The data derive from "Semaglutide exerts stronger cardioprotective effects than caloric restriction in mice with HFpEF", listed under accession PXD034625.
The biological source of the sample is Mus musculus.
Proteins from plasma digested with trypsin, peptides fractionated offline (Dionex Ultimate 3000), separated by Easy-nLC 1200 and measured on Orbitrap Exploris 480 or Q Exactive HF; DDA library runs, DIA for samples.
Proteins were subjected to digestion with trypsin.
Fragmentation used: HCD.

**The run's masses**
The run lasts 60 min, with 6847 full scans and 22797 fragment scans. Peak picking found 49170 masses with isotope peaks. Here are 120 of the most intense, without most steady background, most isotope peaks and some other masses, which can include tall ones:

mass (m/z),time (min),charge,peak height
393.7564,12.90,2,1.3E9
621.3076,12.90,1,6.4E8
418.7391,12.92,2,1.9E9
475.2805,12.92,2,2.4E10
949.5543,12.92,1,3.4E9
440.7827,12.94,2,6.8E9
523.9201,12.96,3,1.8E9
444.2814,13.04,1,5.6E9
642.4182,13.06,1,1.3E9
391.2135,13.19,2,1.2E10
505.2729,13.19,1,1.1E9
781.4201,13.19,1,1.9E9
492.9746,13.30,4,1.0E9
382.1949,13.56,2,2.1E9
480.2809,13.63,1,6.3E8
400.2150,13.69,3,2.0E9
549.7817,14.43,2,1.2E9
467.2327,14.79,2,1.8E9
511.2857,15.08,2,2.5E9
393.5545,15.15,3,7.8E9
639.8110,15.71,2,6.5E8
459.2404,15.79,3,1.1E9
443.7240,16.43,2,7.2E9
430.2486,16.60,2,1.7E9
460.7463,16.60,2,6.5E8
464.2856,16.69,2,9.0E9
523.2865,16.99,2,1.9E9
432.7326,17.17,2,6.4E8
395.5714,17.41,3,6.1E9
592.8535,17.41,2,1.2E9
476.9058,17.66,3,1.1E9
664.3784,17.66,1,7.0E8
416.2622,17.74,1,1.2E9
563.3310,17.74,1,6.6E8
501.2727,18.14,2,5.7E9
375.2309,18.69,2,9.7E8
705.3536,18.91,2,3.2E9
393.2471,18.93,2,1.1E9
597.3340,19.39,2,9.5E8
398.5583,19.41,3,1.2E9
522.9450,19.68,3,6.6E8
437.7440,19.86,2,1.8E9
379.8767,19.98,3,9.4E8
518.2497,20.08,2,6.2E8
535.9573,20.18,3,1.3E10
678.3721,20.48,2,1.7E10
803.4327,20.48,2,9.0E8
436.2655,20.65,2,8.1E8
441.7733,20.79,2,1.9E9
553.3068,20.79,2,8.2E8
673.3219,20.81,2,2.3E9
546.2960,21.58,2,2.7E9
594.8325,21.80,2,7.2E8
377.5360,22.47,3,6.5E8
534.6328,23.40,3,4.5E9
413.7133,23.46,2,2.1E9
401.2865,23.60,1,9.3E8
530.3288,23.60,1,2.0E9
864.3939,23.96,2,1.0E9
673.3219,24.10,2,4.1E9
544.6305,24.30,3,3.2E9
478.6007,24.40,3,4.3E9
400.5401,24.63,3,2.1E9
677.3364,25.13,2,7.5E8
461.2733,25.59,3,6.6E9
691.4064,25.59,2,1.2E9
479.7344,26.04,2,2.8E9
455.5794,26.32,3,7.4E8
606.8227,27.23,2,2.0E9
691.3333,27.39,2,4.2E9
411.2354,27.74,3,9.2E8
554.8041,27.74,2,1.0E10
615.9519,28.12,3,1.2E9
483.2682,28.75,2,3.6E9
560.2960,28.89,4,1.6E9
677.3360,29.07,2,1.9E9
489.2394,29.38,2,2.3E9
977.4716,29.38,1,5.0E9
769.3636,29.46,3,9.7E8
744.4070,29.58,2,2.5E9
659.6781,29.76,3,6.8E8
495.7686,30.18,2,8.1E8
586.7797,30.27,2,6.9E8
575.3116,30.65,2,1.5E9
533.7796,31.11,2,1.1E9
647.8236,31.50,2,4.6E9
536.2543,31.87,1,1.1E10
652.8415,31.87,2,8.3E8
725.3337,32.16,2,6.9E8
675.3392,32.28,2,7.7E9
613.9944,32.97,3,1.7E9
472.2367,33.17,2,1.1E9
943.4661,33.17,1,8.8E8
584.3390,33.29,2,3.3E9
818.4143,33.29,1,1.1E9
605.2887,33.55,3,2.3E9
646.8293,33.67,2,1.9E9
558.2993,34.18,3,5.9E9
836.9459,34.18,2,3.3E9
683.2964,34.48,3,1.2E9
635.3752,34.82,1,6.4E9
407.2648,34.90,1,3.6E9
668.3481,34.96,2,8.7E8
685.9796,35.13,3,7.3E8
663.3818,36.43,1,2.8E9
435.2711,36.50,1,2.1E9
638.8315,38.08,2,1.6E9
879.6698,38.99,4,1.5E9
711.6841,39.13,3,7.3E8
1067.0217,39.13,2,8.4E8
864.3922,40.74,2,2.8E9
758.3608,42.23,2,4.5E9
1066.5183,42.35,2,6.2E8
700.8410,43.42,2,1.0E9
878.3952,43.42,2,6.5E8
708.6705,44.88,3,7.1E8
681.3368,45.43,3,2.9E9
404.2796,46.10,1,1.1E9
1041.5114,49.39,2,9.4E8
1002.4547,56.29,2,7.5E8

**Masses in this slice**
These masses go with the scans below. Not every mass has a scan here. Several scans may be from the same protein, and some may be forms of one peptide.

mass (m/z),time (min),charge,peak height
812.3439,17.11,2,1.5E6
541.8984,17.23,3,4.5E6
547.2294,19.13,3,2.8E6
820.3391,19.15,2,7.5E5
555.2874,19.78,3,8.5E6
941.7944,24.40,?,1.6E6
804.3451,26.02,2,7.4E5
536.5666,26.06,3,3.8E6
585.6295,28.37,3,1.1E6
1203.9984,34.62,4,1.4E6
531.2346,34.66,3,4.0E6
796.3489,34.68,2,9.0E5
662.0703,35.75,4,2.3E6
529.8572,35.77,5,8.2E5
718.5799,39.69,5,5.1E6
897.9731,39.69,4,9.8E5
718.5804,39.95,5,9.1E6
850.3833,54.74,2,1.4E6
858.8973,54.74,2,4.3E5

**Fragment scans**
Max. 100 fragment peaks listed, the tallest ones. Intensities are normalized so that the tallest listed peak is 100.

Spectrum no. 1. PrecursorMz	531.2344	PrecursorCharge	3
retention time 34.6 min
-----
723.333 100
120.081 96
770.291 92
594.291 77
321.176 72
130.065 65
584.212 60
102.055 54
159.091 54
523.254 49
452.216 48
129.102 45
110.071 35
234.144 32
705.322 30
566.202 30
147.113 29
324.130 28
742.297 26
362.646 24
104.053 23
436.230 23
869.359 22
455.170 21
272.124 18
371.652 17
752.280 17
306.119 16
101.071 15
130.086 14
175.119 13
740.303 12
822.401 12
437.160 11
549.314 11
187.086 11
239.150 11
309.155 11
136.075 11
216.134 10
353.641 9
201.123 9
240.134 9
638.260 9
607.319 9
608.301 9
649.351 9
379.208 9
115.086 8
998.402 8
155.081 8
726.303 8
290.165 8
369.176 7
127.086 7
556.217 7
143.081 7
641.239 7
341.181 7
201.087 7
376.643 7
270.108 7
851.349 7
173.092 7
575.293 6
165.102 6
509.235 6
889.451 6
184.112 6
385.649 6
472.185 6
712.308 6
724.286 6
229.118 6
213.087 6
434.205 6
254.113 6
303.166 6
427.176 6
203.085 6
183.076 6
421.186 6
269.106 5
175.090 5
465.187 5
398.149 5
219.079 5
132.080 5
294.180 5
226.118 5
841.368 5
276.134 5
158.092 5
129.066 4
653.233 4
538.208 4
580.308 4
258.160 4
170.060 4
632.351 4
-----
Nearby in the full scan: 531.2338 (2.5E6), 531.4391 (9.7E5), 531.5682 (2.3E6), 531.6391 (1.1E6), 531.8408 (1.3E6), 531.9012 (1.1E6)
Identified fragments: 147.113 is y1; 234.144 is y2; 321.176 is y3; 452.216 is y4; 523.254 is y5; 594.291 is y6; 723.333 is y7; 822.401 is y8; 324.130 is b3; 455.170 is b4; 584.212 is b5; 770.291 is b6; 385.649 is b6 2+; 869.359 is b7; 998.402 is b8; 129.102 is y1-H2O; 130.086 is y1-NH3; 216.134 is y2-H2O; 303.166 is y3-H2O; 434.205 is y4-H2O; 705.322 is y7-H2O; 306.119 is b3-H2O; 437.160 is b4-H2O; 566.202 is b5-H2O; 752.280 is b6-H2O; 376.643 is b6-H2O 2+; 851.349 is b7-H2O; 102.055 is a1; 427.176 is a4; 556.217 is a5; 742.297 is a6; 841.368 is a7; 115.086 is int(AA-CO); 143.081 is int(AA); 173.092 is int(EA-CO); 175.090 is int(AM-CO); 183.076 is int(EA-H2O); 201.087 is int(EA); 201.123 is int(VE-CO); 203.085 is int(AM); 219.079 is int(MS); 229.118 is int(VE); 254.113 is int(EAA-H2O); 269.106 is int(HM); 272.124 is int(EAA); 398.149 is int(HME); 104.053 is immonium M; 110.071 is immonium H; 159.091 is immonium W
Sequence: EGHMEWVEAAMSSK
Match probability: 0.99
Source protein: Thyroxine-binding globulin (Serpina7, P61939)

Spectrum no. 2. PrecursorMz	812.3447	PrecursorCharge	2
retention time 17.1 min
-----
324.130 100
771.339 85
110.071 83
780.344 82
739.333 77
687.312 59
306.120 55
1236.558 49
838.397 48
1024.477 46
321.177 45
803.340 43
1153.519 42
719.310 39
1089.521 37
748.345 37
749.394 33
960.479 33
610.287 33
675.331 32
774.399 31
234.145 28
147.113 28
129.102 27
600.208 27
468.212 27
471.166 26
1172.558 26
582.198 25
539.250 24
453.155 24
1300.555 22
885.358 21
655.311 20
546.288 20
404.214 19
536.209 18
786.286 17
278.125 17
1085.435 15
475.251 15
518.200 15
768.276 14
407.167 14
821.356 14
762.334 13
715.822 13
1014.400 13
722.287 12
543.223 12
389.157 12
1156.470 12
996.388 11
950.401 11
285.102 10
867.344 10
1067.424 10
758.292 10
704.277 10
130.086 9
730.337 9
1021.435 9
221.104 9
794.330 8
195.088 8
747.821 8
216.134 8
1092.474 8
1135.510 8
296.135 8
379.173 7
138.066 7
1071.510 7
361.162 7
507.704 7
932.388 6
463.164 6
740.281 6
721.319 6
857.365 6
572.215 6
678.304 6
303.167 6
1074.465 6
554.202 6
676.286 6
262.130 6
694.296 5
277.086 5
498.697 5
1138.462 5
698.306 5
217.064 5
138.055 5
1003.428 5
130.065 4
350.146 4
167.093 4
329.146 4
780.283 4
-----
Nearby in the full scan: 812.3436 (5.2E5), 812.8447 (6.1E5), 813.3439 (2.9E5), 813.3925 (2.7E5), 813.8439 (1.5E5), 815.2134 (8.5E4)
Compared with scan 1, the neutral mass is about 31.99 Da heavier. Shared peaks include scan 1's b3, y1, y2 and y3.
Identified fragments: 147.113 is y1; 234.145 is y2; 321.177 is y3; 468.212 is y4; 539.250 is y5; 610.287 is y6; 739.333 is y7; 838.397 is y8; 1024.477 is y9; 1153.519 is y10; 1300.555 is y11; 719.310 is y12 2+; 747.821 is y13 2+; 324.130 is b3; 471.166 is b4; 600.208 is b5; 786.286 is b6; 885.358 is b7; 1014.400 is b8; 507.704 is b8 2+; 1085.435 is b9; 543.223 is b9 2+; 1156.470 is b10; 129.102 is y1-H2O; 130.086 is y1-NH3; 216.134 is y2-H2O; 303.167 is y3-H2O; 404.214 is y4-CH4SO; 475.251 is y5-CH4SO; 546.288 is y6-CH4SO; 675.331 is y7-CH4SO; 721.319 is y7-H2O; 361.162 is y7-H2O 2+; 774.399 is y8-CH4SO; 960.479 is y9-CH4SO; 1089.521 is y10-CH4SO; 1135.510 is y10-H2O; 1236.558 is y11-CH4SO; 687.312 is y12-CH4SO 2+; 715.822 is y13-CH4SO 2+; 306.120 is b3-H2O; 407.167 is b4-CH4SO; 453.155 is b4-H2O; 536.209 is b5-CH4SO; 582.198 is b5-H2O; 722.287 is b6-CH4SO; 768.276 is b6-H2O; 821.356 is b7-CH4SO; 867.344 is b7-H2O; 950.401 is b8-CH4SO; 996.388 is b8-H2O; 498.697 is b8-H2O 2+; 1021.435 is b9-CH4SO; 1067.424 is b9-H2O; 1092.474 is b10-CH4SO; 1138.462 is b10-H2O; 296.135 is a3; 572.215 is a5; 758.292 is a6; 857.365 is a7; 780.344 is p-CH4SO 2+; 803.340 is p-H2O 2+; 167.093 is int(GH-CO); 195.088 is int(GH); 277.086 is int(M[Oxidation]E); 285.102 is int(HM[Oxidation]); 463.164 is int(M[Oxidation]EW); 110.071 is immonium H
Sequence: EGHM[Oxidation]EWVEAAM[Oxidation]SSK
Match probability: 0.99
Source protein: Thyroxine-binding globulin (Serpina7, P61939)

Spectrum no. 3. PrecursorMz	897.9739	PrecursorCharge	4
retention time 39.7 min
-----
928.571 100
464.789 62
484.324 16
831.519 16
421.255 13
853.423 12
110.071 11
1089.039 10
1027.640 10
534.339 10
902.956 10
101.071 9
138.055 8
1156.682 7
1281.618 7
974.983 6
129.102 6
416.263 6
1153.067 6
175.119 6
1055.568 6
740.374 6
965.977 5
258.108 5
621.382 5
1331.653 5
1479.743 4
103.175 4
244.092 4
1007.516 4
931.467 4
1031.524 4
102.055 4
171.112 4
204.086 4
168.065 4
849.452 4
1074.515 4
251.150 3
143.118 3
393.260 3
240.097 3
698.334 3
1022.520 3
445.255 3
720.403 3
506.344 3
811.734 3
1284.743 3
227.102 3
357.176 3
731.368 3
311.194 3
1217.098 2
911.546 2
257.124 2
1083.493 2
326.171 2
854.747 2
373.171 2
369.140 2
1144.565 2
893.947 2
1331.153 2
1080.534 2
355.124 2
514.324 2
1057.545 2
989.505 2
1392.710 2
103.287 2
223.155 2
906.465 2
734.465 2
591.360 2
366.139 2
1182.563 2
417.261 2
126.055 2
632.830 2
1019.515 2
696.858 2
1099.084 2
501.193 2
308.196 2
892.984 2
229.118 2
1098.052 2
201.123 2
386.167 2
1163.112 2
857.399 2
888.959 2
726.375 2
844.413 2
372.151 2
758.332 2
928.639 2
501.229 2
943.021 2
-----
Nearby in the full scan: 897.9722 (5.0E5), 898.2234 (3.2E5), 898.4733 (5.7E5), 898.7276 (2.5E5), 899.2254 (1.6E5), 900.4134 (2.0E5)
Identified fragments: 175.119 is y1; 484.324 is y4; 621.382 is y5; 311.194 is y5 2+; 734.465 is y6; 831.519 is y7; 416.263 is y7 2+; 928.571 is y8; 464.789 is y8 2+; 1027.640 is y9; 514.324 is y9 2+; 1156.682 is y10; 1284.743 is y11; 892.984 is y16 2+; 1055.568 is y19 2+; 1099.084 is y20 2+; 1163.112 is y22 2+; 171.112 is b2; 421.255 is b4; 534.339 is b5; 591.360 is b6; 720.403 is b7; 849.452 is b8; 906.465 is b9; 1007.516 is b10; 632.830 is b12 2+; 1392.710 is b14; 696.858 is b14 2+; 1479.743 is b15; 740.374 is b15 2+; 853.423 is b17 2+; 902.956 is b18 2+; 931.467 is b19 2+; 974.983 is b20 2+; 1031.524 is b21 2+; 1089.039 is b22 2+; 1153.067 is b23 2+; 1217.098 is b24 2+; 811.734 is b24 3+; 1281.618 is b25 2+; 854.747 is b25 3+; 1331.153 is b26 2+; 911.546 is y8-NH3; 989.505 is b10-H2O; 731.368 is b15-H2O 2+; 844.413 is b17-H2O 2+; 893.947 is b18-H2O 2+; 965.977 is b20-H2O 2+; 1022.520 is b21-H2O 2+; 1080.534 is b22-NH3 2+; 143.118 is a2; 393.260 is a4; 506.344 is a5; 201.123 is int(SL); 223.155 is int(LH-CO); 227.102 is int(PE); 229.118 is int(EV); 240.097 is int(QE-H2O); 244.092 is int(DQ); 251.150 is int(LH); 257.124 is int(QQ); 258.108 is int(QE); 308.196 is int(PPL); 326.171 is int(PEV); 357.176 is int(LDQ); 372.151 is int(DQQ); 373.171 is int(EVGS); 386.167 is int(QQE); 445.255 is int(PPLH); 501.193 is int(DQQE); 101.071 is immonium Q; 102.055 is immonium E; 110.071 is immonium H; 1331.653 is b26 2+ isotope
Sequence: AVLHIGEEGTKEGASPEVGSLDQQEVPPLHPVIR
Match probability: 0.99
Source protein: Thyroxine-binding globulin (Serpina7, P61939)

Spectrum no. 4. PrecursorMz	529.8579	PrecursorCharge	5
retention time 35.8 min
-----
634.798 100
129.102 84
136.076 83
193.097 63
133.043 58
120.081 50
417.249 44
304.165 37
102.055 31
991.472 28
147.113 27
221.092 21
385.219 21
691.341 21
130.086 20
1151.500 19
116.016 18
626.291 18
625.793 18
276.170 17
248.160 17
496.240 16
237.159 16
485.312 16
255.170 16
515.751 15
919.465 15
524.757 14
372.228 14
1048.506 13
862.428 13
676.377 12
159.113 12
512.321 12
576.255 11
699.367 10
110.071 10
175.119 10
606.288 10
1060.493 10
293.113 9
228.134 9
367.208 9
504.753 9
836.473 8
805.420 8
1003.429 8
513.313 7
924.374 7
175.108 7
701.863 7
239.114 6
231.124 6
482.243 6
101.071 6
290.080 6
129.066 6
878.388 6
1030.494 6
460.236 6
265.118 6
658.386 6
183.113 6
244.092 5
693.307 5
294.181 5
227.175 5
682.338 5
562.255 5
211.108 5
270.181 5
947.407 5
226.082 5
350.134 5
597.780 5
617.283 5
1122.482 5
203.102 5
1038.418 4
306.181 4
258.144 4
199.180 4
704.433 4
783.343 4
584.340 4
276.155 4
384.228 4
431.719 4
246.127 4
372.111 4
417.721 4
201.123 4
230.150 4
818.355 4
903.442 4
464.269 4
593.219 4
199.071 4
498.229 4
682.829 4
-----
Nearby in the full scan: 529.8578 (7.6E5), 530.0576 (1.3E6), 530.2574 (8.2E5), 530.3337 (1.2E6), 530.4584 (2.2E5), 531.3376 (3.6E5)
Identified fragments: 147.113 is y1; 248.160 is y2; 385.219 is y3; 513.313 is y4; 676.377 is y5; 805.420 is y6; 919.465 is y7; 460.236 is y7 2+; 1048.506 is y8; 524.757 is y8 2+; 606.288 is y9 2+; 634.798 is y10 2+; 691.341 is y11 2+; 228.134 is b2; 584.340 is b5; 699.367 is b6; 862.428 is b7; 431.719 is b7 2+; 991.472 is b8; 496.240 is b8 2+; 1151.500 is b9; 576.255 is b9 2+; 129.102 is y1-H2O; 130.086 is y1-NH3; 230.150 is y2-H2O; 367.208 is y3-H2O; 1030.494 is y8-H2O; 515.751 is y8-H2O 2+; 597.780 is y9-NH3 2+; 625.793 is y10-H2O 2+; 626.291 is y10-NH3 2+; 682.829 is y11-NH3 2+; 211.108 is b2-NH3; 682.338 is b6-NH3; 193.097 is int(GY-CO); 199.180 is int(LI-CO); 221.092 is int(GY); 226.082 is int(EN-H2O); 227.175 is int(LI); 239.114 is int(HT); 244.092 is int(EN); 265.118 is int(YE-CO); 290.080 is int(EC[Carbamidomethyl]); 293.113 is int(YE); 350.134 is int(GYE); 102.055 is immonium E; 110.071 is immonium H; 133.043 is immonium C(cam); 136.076 is immonium Y
Sequence: LNDKLDYEC[Carbamidomethyl]LIGYENEYKHTK
Match probability: 0.99
Source protein: Complement factor H-related 4 (Cfhr4, E9Q8B5)

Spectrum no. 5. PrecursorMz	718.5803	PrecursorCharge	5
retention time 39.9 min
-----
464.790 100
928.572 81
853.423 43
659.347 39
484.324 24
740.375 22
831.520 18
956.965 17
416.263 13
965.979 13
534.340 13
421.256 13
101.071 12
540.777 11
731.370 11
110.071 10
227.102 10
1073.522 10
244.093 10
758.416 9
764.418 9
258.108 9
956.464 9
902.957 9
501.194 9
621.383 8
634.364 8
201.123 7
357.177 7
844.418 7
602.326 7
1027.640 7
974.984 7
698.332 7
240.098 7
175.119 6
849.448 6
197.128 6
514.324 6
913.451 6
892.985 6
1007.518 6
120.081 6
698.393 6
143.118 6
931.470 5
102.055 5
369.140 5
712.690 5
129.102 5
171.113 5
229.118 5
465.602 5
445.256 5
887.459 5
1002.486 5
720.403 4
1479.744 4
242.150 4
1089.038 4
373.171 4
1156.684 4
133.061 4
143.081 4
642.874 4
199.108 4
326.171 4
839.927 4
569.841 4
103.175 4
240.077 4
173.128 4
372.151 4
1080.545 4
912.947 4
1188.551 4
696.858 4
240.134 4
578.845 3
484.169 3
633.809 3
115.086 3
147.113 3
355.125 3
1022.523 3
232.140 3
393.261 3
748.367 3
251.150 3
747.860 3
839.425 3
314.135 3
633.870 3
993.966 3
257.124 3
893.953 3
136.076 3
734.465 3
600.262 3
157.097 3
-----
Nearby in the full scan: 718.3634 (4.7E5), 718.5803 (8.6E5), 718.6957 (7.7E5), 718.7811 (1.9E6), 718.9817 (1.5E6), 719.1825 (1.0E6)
Same neutral mass as scan 3, at another charge and at about the same time. Shared peaks include that scan's y7, y7 2+, y8, y8 2+, y9, y9 2+, y10 and y16 2+.
Identified fragments: 175.119 is y1; 484.324 is y4; 621.383 is y5; 734.465 is y6; 831.520 is y7; 416.263 is y7 2+; 928.572 is y8; 464.790 is y8 2+; 1027.640 is y9; 514.324 is y9 2+; 1156.684 is y10; 578.845 is y10 2+; 642.874 is y11 2+; 764.418 is y13 2+; 892.985 is y16 2+; 171.113 is b2; 421.256 is b4; 534.340 is b5; 720.403 is b7; 849.448 is b8; 1007.518 is b10; 696.858 is b14 2+; 1479.744 is b15; 740.375 is b15 2+; 853.423 is b17 2+; 902.957 is b18 2+; 931.470 is b19 2+; 974.984 is b20 2+; 1089.038 is b22 2+; 569.841 is y10-H2O 2+; 633.870 is y11-H2O 2+; 634.364 is y11-NH3 2+; 698.393 is y12-NH3 2+; 731.370 is b15-H2O 2+; 844.418 is b17-H2O 2+; 893.953 is b18-H2O 2+; 965.979 is b20-H2O 2+; 1022.523 is b21-H2O 2+; 143.118 is a2; 393.261 is a4; 129.102 is int(VG-CO); 157.097 is int(VG); 173.128 is int(SL-CO); 197.128 is int(VP); 199.108 is int(PE-CO); 201.123 is int(SL); 227.102 is int(PE); 229.118 is int(EV); 240.098 is int(QE-H2O); 244.093 is int(DQ); 251.150 is int(LH); 257.124 is int(QQ); 258.108 is int(QE); 314.135 is int(SPE); 326.171 is int(PEV); 357.177 is int(LDQ); 372.151 is int(DQQ); 373.171 is int(EVGS); 445.256 is int(PPLH); 501.194 is int(DQQE); 101.071 is immonium Q; 102.055 is immonium E; 110.071 is immonium H
Sequence: AVLHIGEEGTKEGASPEVGSLDQQEVPPLHPVIR
Match probability: 0.99
Source protein: Thyroxine-binding globulin (Serpina7, P61939)

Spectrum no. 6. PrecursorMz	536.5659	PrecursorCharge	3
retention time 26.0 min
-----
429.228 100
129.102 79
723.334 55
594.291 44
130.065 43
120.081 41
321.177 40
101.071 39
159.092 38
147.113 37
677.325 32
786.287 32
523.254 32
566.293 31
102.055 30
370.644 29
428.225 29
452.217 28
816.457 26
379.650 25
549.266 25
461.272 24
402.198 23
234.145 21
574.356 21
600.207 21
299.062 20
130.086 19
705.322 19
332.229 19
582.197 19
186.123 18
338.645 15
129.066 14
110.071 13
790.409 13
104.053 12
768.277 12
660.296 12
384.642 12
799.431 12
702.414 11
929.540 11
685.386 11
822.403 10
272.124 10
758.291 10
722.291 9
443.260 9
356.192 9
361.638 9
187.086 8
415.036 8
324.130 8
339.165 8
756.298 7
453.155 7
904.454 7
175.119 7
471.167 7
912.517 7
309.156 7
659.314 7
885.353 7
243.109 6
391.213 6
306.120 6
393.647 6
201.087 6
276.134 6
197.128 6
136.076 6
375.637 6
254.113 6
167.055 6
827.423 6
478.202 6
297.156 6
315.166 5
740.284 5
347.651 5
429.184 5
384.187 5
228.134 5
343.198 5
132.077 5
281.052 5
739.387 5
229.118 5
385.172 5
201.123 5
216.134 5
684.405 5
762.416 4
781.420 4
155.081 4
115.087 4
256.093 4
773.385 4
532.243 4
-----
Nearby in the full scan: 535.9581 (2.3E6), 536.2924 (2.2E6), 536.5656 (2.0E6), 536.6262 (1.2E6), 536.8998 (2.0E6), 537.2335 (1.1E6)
Compared with scan 2, the neutral mass is about 16.00 Da lighter. Recurring here: that scan's b3, b4, b5, b6, b7, y1, y2 and y3. Moved by the same mass: that scan's y4 to 452.217, y5 to 523.254, y6 to 594.291, y7 to 723.334, y8 to 822.403.
Identified fragments: 147.113 is y1; 234.145 is y2; 321.177 is y3; 452.217 is y4; 523.254 is y5; 594.291 is y6; 723.334 is y7; 822.403 is y8; 324.130 is b3; 471.167 is b4; 600.207 is b5; 786.287 is b6; 393.647 is b6 2+; 885.353 is b7; 129.102 is y1-H2O; 130.086 is y1-NH3; 216.134 is y2-H2O; 705.322 is y7-H2O; 306.120 is b3-H2O; 453.155 is b4-H2O; 582.197 is b5-H2O; 768.277 is b6-H2O; 384.642 is b6-H2O 2+; 722.291 is b13-H2O 2+; 102.055 is a1; 758.291 is a6; 254.113 is int(EAA-H2O); 272.124 is int(EAA); 104.053 is immonium M; 110.071 is immonium H; 159.092 is immonium W
Sequence: EGHM[Oxidation]EWVEAAMSSK
Match probability: 0.99
Source protein: Thyroxine-binding globulin (Serpina7, P61939)
Likely co-fragmented peptide: KGTDFQLNQLEGKK (3+), giving 186.123 is b2; 332.229 is y3; 402.198 is b4; 461.272 is y4; 549.266 is b5; 574.356 is y5; 677.325 is b6; 702.414 is y6; 790.409 is b7; 816.457 is y7; 904.454 is b8; 929.540 is y8

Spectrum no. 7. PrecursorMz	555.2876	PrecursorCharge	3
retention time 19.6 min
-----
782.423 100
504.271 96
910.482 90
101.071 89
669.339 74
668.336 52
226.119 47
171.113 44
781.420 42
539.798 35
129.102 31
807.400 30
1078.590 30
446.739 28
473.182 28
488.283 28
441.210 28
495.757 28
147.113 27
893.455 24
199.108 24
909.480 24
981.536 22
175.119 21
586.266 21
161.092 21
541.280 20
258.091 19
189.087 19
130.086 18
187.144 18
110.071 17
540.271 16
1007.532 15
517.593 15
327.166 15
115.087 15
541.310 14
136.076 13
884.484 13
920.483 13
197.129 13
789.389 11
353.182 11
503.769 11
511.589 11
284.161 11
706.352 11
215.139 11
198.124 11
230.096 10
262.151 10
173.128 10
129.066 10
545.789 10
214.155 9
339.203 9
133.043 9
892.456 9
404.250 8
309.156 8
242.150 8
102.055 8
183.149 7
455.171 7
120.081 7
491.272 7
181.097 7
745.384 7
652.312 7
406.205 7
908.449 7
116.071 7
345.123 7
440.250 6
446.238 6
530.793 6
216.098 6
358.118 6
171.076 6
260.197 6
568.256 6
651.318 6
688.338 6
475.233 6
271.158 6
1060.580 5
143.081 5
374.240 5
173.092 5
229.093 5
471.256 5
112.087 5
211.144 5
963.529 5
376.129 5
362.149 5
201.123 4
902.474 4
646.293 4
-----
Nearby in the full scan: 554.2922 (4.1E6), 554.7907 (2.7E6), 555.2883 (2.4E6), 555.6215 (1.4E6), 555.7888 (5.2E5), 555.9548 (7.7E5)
Identified fragments: 147.113 is y1; 260.197 is y2; 404.250 is y4; 541.310 is y5; 271.158 is y5 2+; 884.484 is y8; 981.536 is y9; 491.272 is y9 2+; 1078.590 is y10; 539.798 is y10 2+; 517.593 is y14 3+; 211.144 is b2; 586.266 is b5; 129.102 is y1-H2O; 130.086 is y1-NH3; 262.151 is y5-H2O 2+; 327.166 is y6-NH3 2+; 963.529 is y9-H2O; 1060.580 is y10-H2O; 530.793 is y10-H2O 2+; 568.256 is b5-H2O; 183.149 is a2; 101.071 is immonium Q; 102.055 is immonium E; 110.071 is immonium H; 133.043 is immonium C(cam)
Sequence: IPC[Carbamidomethyl]SQPPTIEHGSIK
Match probability: 0.99
Source protein: Complement factor H-related 4 (Cfhr4, E9Q8B5)

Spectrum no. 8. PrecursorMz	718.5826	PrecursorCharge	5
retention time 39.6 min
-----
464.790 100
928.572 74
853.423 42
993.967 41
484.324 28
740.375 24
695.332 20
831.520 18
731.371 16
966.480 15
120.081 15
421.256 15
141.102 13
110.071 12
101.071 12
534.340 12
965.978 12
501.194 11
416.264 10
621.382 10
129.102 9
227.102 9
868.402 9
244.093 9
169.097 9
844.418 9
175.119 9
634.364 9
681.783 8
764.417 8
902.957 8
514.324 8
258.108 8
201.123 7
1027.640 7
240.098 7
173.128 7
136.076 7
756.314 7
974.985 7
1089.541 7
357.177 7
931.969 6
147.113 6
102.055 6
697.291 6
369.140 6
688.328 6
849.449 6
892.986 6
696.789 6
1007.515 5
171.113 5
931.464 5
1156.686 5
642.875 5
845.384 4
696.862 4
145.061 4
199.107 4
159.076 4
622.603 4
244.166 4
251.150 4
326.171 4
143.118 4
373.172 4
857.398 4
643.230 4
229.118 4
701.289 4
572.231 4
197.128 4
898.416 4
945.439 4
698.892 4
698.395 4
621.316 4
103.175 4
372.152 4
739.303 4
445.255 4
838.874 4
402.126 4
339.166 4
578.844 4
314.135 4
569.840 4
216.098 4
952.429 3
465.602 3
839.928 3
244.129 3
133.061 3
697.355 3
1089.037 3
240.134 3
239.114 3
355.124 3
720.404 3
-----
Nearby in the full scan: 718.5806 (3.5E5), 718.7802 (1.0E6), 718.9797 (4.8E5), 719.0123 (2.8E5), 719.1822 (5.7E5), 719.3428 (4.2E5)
Same neutral mass as scan 3, at another charge and at about the same time. Shared peaks include that scan's y7, y7 2+, y8, y8 2+, y9, y9 2+, y10 and y16 2+.
Identified fragments: 175.119 is y1; 484.324 is y4; 621.382 is y5; 831.520 is y7; 416.264 is y7 2+; 928.572 is y8; 464.790 is y8 2+; 1027.640 is y9; 514.324 is y9 2+; 1156.686 is y10; 578.844 is y10 2+; 642.875 is y11 2+; 764.417 is y13 2+; 892.986 is y16 2+; 171.113 is b2; 421.256 is b4; 534.340 is b5; 720.404 is b7; 849.449 is b8; 1007.515 is b10; 696.862 is b14 2+; 740.375 is b15 2+; 853.423 is b17 2+; 902.957 is b18 2+; 931.464 is b19 2+; 621.316 is b19 3+; 974.985 is b20 2+; 1089.037 is b22 2+; 569.840 is y10-H2O 2+; 634.364 is y11-NH3 2+; 698.395 is y12-NH3 2+; 731.371 is b15-H2O 2+; 844.418 is b17-H2O 2+; 965.978 is b20-H2O 2+; 143.118 is a2; 145.061 is int(GS); 159.076 is int(GT); 173.128 is int(SL-CO); 197.128 is int(VP); 199.107 is int(PE-CO); 201.123 is int(SL); 216.098 is int(GAS); 227.102 is int(PE); 229.118 is int(EV); 240.098 is int(QE-H2O); 244.093 is int(DQ); 244.129 is int(VGS); 251.150 is int(LH); 258.108 is int(QE); 314.135 is int(SPE); 326.171 is int(PEV); 357.177 is int(LDQ); 372.152 is int(DQQ); 373.172 is int(EVGS); 445.255 is int(PPLH); 501.194 is int(DQQE); 101.071 is immonium Q; 102.055 is immonium E; 110.071 is immonium H; 698.892 is y12-NH3 2+ isotope; 931.969 is b19 2+ isotope; 966.480 is b20-H2O 2+ isotope; 1089.541 is b22 2+ isotope
Sequence: AVLHIGEEGTKEGASPEVGSLDQQEVPPLHPVIR
Match probability: 0.99
Source protein: Thyroxine-binding globulin (Serpina7, P61939)

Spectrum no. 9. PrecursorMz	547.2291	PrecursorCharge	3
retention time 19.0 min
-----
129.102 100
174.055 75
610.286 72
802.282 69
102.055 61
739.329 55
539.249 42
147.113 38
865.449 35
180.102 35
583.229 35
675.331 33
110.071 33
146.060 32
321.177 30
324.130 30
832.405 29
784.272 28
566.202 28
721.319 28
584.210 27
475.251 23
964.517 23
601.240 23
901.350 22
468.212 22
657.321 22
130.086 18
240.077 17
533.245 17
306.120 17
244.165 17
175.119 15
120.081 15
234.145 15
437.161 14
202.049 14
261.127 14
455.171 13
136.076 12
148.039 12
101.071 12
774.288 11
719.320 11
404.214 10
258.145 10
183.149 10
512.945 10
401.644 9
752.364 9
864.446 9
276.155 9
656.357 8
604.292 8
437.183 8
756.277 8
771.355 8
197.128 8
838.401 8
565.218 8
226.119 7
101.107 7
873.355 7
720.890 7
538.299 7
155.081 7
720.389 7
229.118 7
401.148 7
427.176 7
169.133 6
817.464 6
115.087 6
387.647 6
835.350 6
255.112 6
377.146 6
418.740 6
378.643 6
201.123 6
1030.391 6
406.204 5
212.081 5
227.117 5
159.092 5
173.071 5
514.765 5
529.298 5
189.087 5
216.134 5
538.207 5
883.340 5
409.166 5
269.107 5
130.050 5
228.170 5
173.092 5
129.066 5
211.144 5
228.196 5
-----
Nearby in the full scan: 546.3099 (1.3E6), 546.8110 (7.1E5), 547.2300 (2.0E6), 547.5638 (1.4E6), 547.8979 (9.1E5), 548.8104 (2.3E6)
Against scan 2, this peptide measures about 15.99 Da heavier. Recurring here: that scan's y1, y2, y3, y4, y5, y6, y7 and y8. Moved by the same mass: that scan's b6 to 802.282, b7 to 901.350, b8 to 1030.391.
Identified fragments: 147.113 is y1; 234.145 is y2; 321.177 is y3; 468.212 is y4; 539.249 is y5; 610.286 is y6; 739.329 is y7; 838.401 is y8; 324.130 is b3; 455.171 is b4; 584.210 is b5; 802.282 is b6; 401.644 is b6 2+; 901.350 is b7; 1030.391 is b8; 129.102 is y1-H2O; 130.086 is y1-NH3; 216.134 is y2-H2O; 404.214 is y4-CH4SO; 475.251 is y5-CH4SO; 675.331 is y7-CH4SO; 721.319 is y7-H2O; 306.120 is b3-H2O; 437.161 is b4-H2O; 566.202 is b5-H2O; 784.272 is b6-H2O; 883.340 is b7-H2O; 102.055 is a1; 427.176 is a4; 774.288 is a6; 873.355 is a7; 201.123 is int(VE-CO); 229.118 is int(VE); 269.107 is int(HM); 377.146 is int(AAM[Oxidation]S); 101.107 is immonium K; 110.071 is immonium H; 159.092 is immonium W
Sequence: EGHMEW[Dioxidation]VEAAM[Oxidation]SSK
Match probability: 0.90
Source protein: Thyroxine-binding globulin (Serpina7, P61939)

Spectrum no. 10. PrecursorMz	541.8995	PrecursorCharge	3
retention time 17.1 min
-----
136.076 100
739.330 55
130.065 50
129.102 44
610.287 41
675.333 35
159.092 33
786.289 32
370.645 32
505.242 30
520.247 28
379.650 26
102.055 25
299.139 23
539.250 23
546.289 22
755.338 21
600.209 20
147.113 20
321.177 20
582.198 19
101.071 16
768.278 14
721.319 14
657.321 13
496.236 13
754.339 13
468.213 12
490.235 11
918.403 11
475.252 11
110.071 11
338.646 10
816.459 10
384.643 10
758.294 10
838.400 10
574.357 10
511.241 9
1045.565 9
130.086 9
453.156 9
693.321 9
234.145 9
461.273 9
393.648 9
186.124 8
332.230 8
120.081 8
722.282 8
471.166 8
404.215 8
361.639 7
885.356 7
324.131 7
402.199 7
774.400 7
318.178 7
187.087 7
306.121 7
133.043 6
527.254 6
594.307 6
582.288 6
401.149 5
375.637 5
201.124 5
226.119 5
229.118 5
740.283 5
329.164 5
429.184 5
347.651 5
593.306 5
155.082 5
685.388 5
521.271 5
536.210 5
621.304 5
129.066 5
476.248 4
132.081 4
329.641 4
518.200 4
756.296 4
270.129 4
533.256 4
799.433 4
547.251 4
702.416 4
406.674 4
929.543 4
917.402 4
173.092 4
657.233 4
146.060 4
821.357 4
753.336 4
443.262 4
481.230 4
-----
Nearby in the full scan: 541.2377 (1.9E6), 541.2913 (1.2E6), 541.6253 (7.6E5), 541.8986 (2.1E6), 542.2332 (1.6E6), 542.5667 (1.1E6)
The same neutral mass as scan 2, in a different charge state and at about the same time. Shared peaks include that scan's y1, y2, y3, y4, y5, y6, y7 and y8.
Identified fragments: 147.113 is y1; 234.145 is y2; 321.177 is y3; 468.213 is y4; 539.250 is y5; 270.129 is y5 2+; 610.287 is y6; 739.330 is y7; 838.400 is y8; 324.131 is b3; 471.166 is b4; 600.209 is b5; 786.289 is b6; 393.648 is b6 2+; 885.356 is b7; 129.102 is y1-H2O; 130.086 is y1-NH3; 404.215 is y4-CH4SO; 475.252 is y5-CH4SO; 546.289 is y6-CH4SO; 675.333 is y7-CH4SO; 721.319 is y7-H2O; 774.400 is y8-CH4SO; 306.121 is b3-H2O; 453.156 is b4-H2O; 536.210 is b5-CH4SO; 582.198 is b5-H2O; 768.278 is b6-H2O; 384.643 is b6-H2O 2+; 821.357 is b7-CH4SO; 102.055 is a1; 758.294 is a6; 110.071 is immonium H; 159.092 is immonium W
Sequence: EGHM[Oxidation]EWVEAAM[Oxidation]SSK
Match probability: 0.99
Source protein: Thyroxine-binding globulin (Serpina7, P61939)

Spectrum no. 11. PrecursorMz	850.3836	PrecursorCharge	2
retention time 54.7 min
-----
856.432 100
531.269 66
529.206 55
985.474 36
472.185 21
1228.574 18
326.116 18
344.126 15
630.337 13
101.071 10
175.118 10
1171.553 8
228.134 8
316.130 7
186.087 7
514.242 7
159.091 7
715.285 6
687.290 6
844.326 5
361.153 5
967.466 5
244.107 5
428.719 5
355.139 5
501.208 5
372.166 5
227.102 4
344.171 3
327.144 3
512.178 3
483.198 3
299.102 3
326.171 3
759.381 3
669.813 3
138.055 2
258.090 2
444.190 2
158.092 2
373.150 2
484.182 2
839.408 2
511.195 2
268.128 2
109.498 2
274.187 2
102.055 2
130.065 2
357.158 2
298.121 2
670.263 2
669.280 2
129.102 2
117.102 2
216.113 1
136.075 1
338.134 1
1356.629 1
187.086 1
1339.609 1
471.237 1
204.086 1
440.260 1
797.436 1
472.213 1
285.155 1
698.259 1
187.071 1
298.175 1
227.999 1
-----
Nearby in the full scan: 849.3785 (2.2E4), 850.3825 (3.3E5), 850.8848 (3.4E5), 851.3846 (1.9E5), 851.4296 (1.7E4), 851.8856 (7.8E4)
Identified fragments: 175.118 is y1; 274.187 is y2; 531.269 is y4; 630.337 is y5; 759.381 is y6; 856.432 is y7; 428.719 is y7 2+; 985.474 is y8; 1171.553 is y9; 1228.574 is y10; 1356.629 is y11; 344.126 is b3; 472.185 is b4; 529.206 is b5; 715.285 is b6; 844.326 is b7; 158.092 is y1-NH3; 514.242 is y4-NH3; 839.408 is y7-NH3; 967.466 is y8-H2O; 1339.609 is y11-NH3; 669.813 is y11-H2O 2+; 326.116 is b3-H2O; 511.195 is b5-H2O; 512.178 is b5-NH3; 698.259 is b6-NH3; 316.130 is a3; 444.190 is a4; 501.208 is a5; 687.290 is a6; 186.087 is int(QG); 216.113 is int(GW-CO); 227.102 is int(EP); 228.134 is int(VQ); 244.107 is int(GW); 258.090 is int(PC[Carbamidomethyl]); 285.155 is int(VQG); 326.171 is int(PEV); 355.139 is int(GWE-H2O); 357.158 is int(VPC[Carbamidomethyl]); 372.166 is int(QGW); 373.150 is int(GWE); 471.237 is int(VQGW); 101.071 is immonium Q; 102.055 is immonium E; 159.091 is immonium W
Sequence: C[Pyro-carbamidomethyl]TVQGWEPEVPC[Carbamidomethyl]VR
Match probability: 0.70
Source protein: Complement factor H-related 4 (Cfhr4, E9Q8B5), if the peptide is right

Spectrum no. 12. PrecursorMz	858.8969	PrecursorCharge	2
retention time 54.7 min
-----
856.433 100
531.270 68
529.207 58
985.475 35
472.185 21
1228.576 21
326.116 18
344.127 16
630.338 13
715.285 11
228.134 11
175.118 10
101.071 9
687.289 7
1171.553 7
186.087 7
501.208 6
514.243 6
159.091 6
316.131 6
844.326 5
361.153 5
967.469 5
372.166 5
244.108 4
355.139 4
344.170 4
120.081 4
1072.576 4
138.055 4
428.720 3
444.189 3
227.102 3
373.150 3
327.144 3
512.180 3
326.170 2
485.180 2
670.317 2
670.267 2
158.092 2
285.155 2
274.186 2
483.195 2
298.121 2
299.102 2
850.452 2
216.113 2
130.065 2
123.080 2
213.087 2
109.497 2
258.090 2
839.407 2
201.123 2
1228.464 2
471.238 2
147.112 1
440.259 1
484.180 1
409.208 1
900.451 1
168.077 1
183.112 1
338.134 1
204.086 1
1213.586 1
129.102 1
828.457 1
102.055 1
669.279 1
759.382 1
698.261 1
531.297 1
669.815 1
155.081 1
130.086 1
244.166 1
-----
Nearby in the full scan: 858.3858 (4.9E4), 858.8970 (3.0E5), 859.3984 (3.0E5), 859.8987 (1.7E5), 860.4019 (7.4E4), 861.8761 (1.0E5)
Identified fragments: 175.118 is y1; 274.186 is y2; 531.270 is y4; 630.338 is y5; 759.382 is y6; 856.433 is y7; 428.720 is y7 2+; 985.475 is y8; 1171.553 is y9; 1228.576 is y10; 361.153 is b3; 158.092 is y1-NH3; 514.243 is y4-NH3; 839.407 is y7-NH3; 967.469 is y8-H2O; 669.815 is y11-H2O 2+; 472.185 is b4-NH3; 529.207 is b5-NH3; 715.285 is b6-NH3; 844.326 is b7-NH3; 183.112 is int(TV-H2O); 186.087 is int(QG); 201.123 is int(TV); 216.113 is int(GW-CO); 227.102 is int(EP); 228.134 is int(VQ); 244.108 is int(GW); 258.090 is int(PC[Carbamidomethyl]); 285.155 is int(VQG); 316.131 is int(WE); 326.170 is int(PEV); 355.139 is int(GWE-H2O); 372.166 is int(QGW); 373.150 is int(GWE); 501.208 is int(QGWE); 101.071 is immonium Q; 102.055 is immonium E; 159.091 is immonium W
Sequence: C[Carbamidomethyl]TVQGWEPEVPC[Carbamidomethyl]VR
Match probability: 0.99
Source protein: Complement factor H-related 4 (Cfhr4, E9Q8B5)

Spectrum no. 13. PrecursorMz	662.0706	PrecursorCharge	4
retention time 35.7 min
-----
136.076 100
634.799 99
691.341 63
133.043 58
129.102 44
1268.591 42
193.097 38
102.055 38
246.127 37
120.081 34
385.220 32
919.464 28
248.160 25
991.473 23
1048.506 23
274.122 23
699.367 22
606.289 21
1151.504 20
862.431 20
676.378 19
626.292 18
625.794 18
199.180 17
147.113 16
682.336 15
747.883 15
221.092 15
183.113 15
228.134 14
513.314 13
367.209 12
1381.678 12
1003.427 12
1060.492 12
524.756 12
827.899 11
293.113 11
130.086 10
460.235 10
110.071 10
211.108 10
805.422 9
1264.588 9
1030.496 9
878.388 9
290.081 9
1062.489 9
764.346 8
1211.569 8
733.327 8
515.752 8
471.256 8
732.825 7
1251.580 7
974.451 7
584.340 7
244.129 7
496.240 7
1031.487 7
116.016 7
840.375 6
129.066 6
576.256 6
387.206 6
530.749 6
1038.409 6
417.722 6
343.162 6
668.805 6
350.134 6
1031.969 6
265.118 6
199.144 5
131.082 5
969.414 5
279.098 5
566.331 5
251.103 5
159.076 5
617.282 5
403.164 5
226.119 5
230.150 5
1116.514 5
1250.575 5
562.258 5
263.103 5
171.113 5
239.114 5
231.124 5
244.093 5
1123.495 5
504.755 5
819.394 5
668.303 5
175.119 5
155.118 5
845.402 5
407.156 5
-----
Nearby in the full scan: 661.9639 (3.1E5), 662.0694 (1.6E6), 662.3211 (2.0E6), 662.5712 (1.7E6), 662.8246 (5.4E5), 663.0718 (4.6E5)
The same neutral mass as scan 4, in a different charge state and at about the same time. The peaks in common include scan 4's y6, y7, y7 2+, y8, y8 2+, y9 2+, y10 2+ and y11 2+.
Identified fragments: 147.113 is y1; 248.160 is y2; 385.220 is y3; 513.314 is y4; 676.378 is y5; 805.422 is y6; 919.464 is y7; 460.235 is y7 2+; 1048.506 is y8; 524.756 is y8 2+; 1211.569 is y9; 606.289 is y9 2+; 1268.591 is y10; 634.799 is y10 2+; 1381.678 is y11; 691.341 is y11 2+; 747.883 is y12 2+; 827.899 is y13 2+; 228.134 is b2; 343.162 is b3; 471.256 is b4; 584.340 is b5; 699.367 is b6; 862.431 is b7; 991.473 is b8; 496.240 is b8 2+; 1151.504 is b9; 576.256 is b9 2+; 1264.588 is b10; 129.102 is y1-H2O; 130.086 is y1-NH3; 230.150 is y2-H2O; 367.209 is y3-H2O; 1030.496 is y8-H2O; 1031.487 is y8-NH3; 515.752 is y8-H2O 2+; 1250.575 is y10-H2O; 625.794 is y10-H2O 2+; 211.108 is b2-NH3; 566.331 is b5-H2O; 682.336 is b6-NH3; 845.402 is b7-NH3; 974.451 is b8-NH3; 171.113 is int(IG); 193.097 is int(GY-CO); 221.092 is int(GY); 239.114 is int(HT); 244.093 is int(EN); 244.129 is int(DK); 246.127 is int(C[Carbamidomethyl]L-CO); 251.103 is int(DY-CO); 265.118 is int(YE-CO); 274.122 is int(C[Carbamidomethyl]L); 279.098 is int(DY); 290.081 is int(EC[Carbamidomethyl]); 293.113 is int(YE); 350.134 is int(GYE); 387.206 is int(C[Carbamidomethyl]LI); 403.164 is int(EC[Carbamidomethyl]L); 407.156 is int(YEN); 102.055 is immonium E; 110.071 is immonium H; 133.043 is immonium C(cam); 136.076 is immonium Y; 626.292 is y10-H2O 2+ isotope; 1251.580 is y10-H2O isotope
Sequence: LNDKLDYEC[Carbamidomethyl]LIGYENEYKHTK
Match probability: 0.99
Source protein: Complement factor H-related 4 (Cfhr4, E9Q8B5)

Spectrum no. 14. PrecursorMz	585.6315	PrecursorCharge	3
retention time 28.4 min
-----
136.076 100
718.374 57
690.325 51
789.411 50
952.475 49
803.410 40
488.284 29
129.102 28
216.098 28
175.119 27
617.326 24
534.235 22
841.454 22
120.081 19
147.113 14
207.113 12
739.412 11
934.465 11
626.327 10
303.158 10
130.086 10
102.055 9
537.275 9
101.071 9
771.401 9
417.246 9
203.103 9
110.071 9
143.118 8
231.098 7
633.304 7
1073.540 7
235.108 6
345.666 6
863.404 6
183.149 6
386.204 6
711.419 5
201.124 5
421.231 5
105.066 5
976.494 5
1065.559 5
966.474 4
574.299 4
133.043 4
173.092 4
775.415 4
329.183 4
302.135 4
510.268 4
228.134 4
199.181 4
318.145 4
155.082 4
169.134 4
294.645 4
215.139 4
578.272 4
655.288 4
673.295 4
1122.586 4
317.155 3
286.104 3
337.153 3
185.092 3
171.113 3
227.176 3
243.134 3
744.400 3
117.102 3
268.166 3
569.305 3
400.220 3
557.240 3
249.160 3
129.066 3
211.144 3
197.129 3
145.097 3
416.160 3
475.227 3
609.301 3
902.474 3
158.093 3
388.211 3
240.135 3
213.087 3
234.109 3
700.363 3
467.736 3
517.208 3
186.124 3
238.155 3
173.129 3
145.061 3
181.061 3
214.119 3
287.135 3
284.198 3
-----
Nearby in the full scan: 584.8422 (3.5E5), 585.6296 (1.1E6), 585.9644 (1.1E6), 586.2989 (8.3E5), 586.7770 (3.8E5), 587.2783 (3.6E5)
Identified fragments: 175.119 is y1; 417.246 is y3; 488.284 is y4; 617.326 is y5; 718.374 is y6; 789.411 is y7; 952.475 is y8; 1065.559 is y9; 1122.586 is y10; 534.235 is b5; 633.304 is b6; 317.155 is b6 2+; 690.325 is b7; 345.666 is b7 2+; 803.410 is b8; 966.474 is b9; 158.093 is y1-NH3; 287.135 is y2-NH3; 400.220 is y3-NH3; 700.363 is y6-H2O; 771.401 is y7-H2O; 386.204 is y7-H2O 2+; 934.465 is y8-H2O; 467.736 is y8-H2O 2+; 517.208 is b5-NH3; 569.305 is b6-CH4SO; 626.327 is b7-CH4SO; 673.295 is b7-NH3; 337.153 is b7-NH3 2+; 739.412 is b8-CH4SO; 902.474 is b9-CH4SO; 475.227 is b9-NH3 2+; 775.415 is a8; 143.118 is int(GI-CO); 145.061 is int(GS); 145.097 is int(AT-CO); 155.082 is int(AT-H2O); 171.113 is int(GI); 173.092 is int(AT); 186.124 is int(NV-CO); 203.103 is int(TE-CO); 207.113 is int(YA-CO); 213.087 is int(TE-H2O); 214.119 is int(NV); 215.139 is int(LE-CO); 231.098 is int(TE); 235.108 is int(YA); 243.134 is int(LE); 302.135 is int(ATE); 102.055 is immonium E; 136.076 is immonium Y
Sequence: KM[Oxidation]GSNVGIYATEALER
Match probability: 0.99
Source protein: Globin d1 (Hbq1b, Q3U0A6)

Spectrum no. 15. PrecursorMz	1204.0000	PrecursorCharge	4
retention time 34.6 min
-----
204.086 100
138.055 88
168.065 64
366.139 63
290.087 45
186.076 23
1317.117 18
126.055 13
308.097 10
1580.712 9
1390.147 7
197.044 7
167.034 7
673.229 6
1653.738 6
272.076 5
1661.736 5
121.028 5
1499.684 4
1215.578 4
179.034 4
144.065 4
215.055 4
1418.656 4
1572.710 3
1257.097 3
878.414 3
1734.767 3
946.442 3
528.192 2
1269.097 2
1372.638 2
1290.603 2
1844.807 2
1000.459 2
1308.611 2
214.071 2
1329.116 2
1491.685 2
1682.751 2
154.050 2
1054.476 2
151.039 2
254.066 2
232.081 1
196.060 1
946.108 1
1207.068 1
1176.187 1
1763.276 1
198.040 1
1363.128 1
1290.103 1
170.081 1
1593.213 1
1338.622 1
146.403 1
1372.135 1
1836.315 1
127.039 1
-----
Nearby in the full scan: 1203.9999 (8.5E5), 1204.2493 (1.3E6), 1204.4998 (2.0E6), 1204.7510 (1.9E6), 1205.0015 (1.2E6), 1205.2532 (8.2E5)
Identified fragments: nothing assigned
Sequence: none found

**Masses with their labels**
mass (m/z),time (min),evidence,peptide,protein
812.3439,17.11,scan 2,EGHM[Oxidation]EWVEAAM[Oxidation]SSK,Serpina7
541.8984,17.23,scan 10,EGHM[Oxidation]EWVEAAM[Oxidation]SSK,Serpina7
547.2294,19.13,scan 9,EGHMEW[Dioxidation]VEAAM[Oxidation]SSK,Serpina7
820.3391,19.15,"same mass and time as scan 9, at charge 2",EGHMEW[Dioxidation]VEAAM[Oxidation]SSK,Serpina7
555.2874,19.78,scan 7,IPC[Carbamidomethyl]SQPPTIEHGSIK,Cfhr4
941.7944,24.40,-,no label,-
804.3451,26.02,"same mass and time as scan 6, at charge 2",EGHM[Oxidation]EWVEAAMSSK,Serpina7
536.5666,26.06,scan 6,EGHM[Oxidation]EWVEAAMSSK,Serpina7
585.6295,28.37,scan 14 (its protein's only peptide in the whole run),KM[Oxidation]GSNVGIYATEALER,Hbq1b (rests on one peptide)
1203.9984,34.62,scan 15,no label,-
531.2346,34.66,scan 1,EGHMEWVEAAMSSK,Serpina7
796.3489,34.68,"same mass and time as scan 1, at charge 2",EGHMEWVEAAMSSK,Serpina7
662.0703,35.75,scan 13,LNDKLDYEC[Carbamidomethyl]LIGYENEYKHTK,Cfhr4
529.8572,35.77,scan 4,LNDKLDYEC[Carbamidomethyl]LIGYENEYKHTK,Cfhr4
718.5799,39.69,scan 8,AVLHIGEEGTKEGASPEVGSLDQQEVPPLHPVIR,Serpina7
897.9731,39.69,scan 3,AVLHIGEEGTKEGASPEVGSLDQQEVPPLHPVIR,Serpina7
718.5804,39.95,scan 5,AVLHIGEEGTKEGASPEVGSLDQQEVPPLHPVIR,Serpina7
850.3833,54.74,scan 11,C[Pyro-carbamidomethyl]TVQGWEPEVPC[Carbamidomethyl]VR (uncertain),"Cfhr4, if the peptide is right"
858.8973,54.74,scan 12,C[Carbamidomethyl]TVQGWEPEVPC[Carbamidomethyl]VR,Cfhr4

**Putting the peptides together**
- Scans 1, 2, 3, 5, 6, 8, 9 and 10: 2 peptides of Thyroxine-binding globulin (Serpina7, P61939). These scans cover residues 277-290 and 356-389 of its 418 residues.
- Scans 4, 7, 12 and 13: 3 peptides of Complement factor H-related 4 (Cfhr4, E9Q8B5). These scans cover residues 77-90, 231-251 and 569-583 of its 879 residues. Scan 11 may belong here too.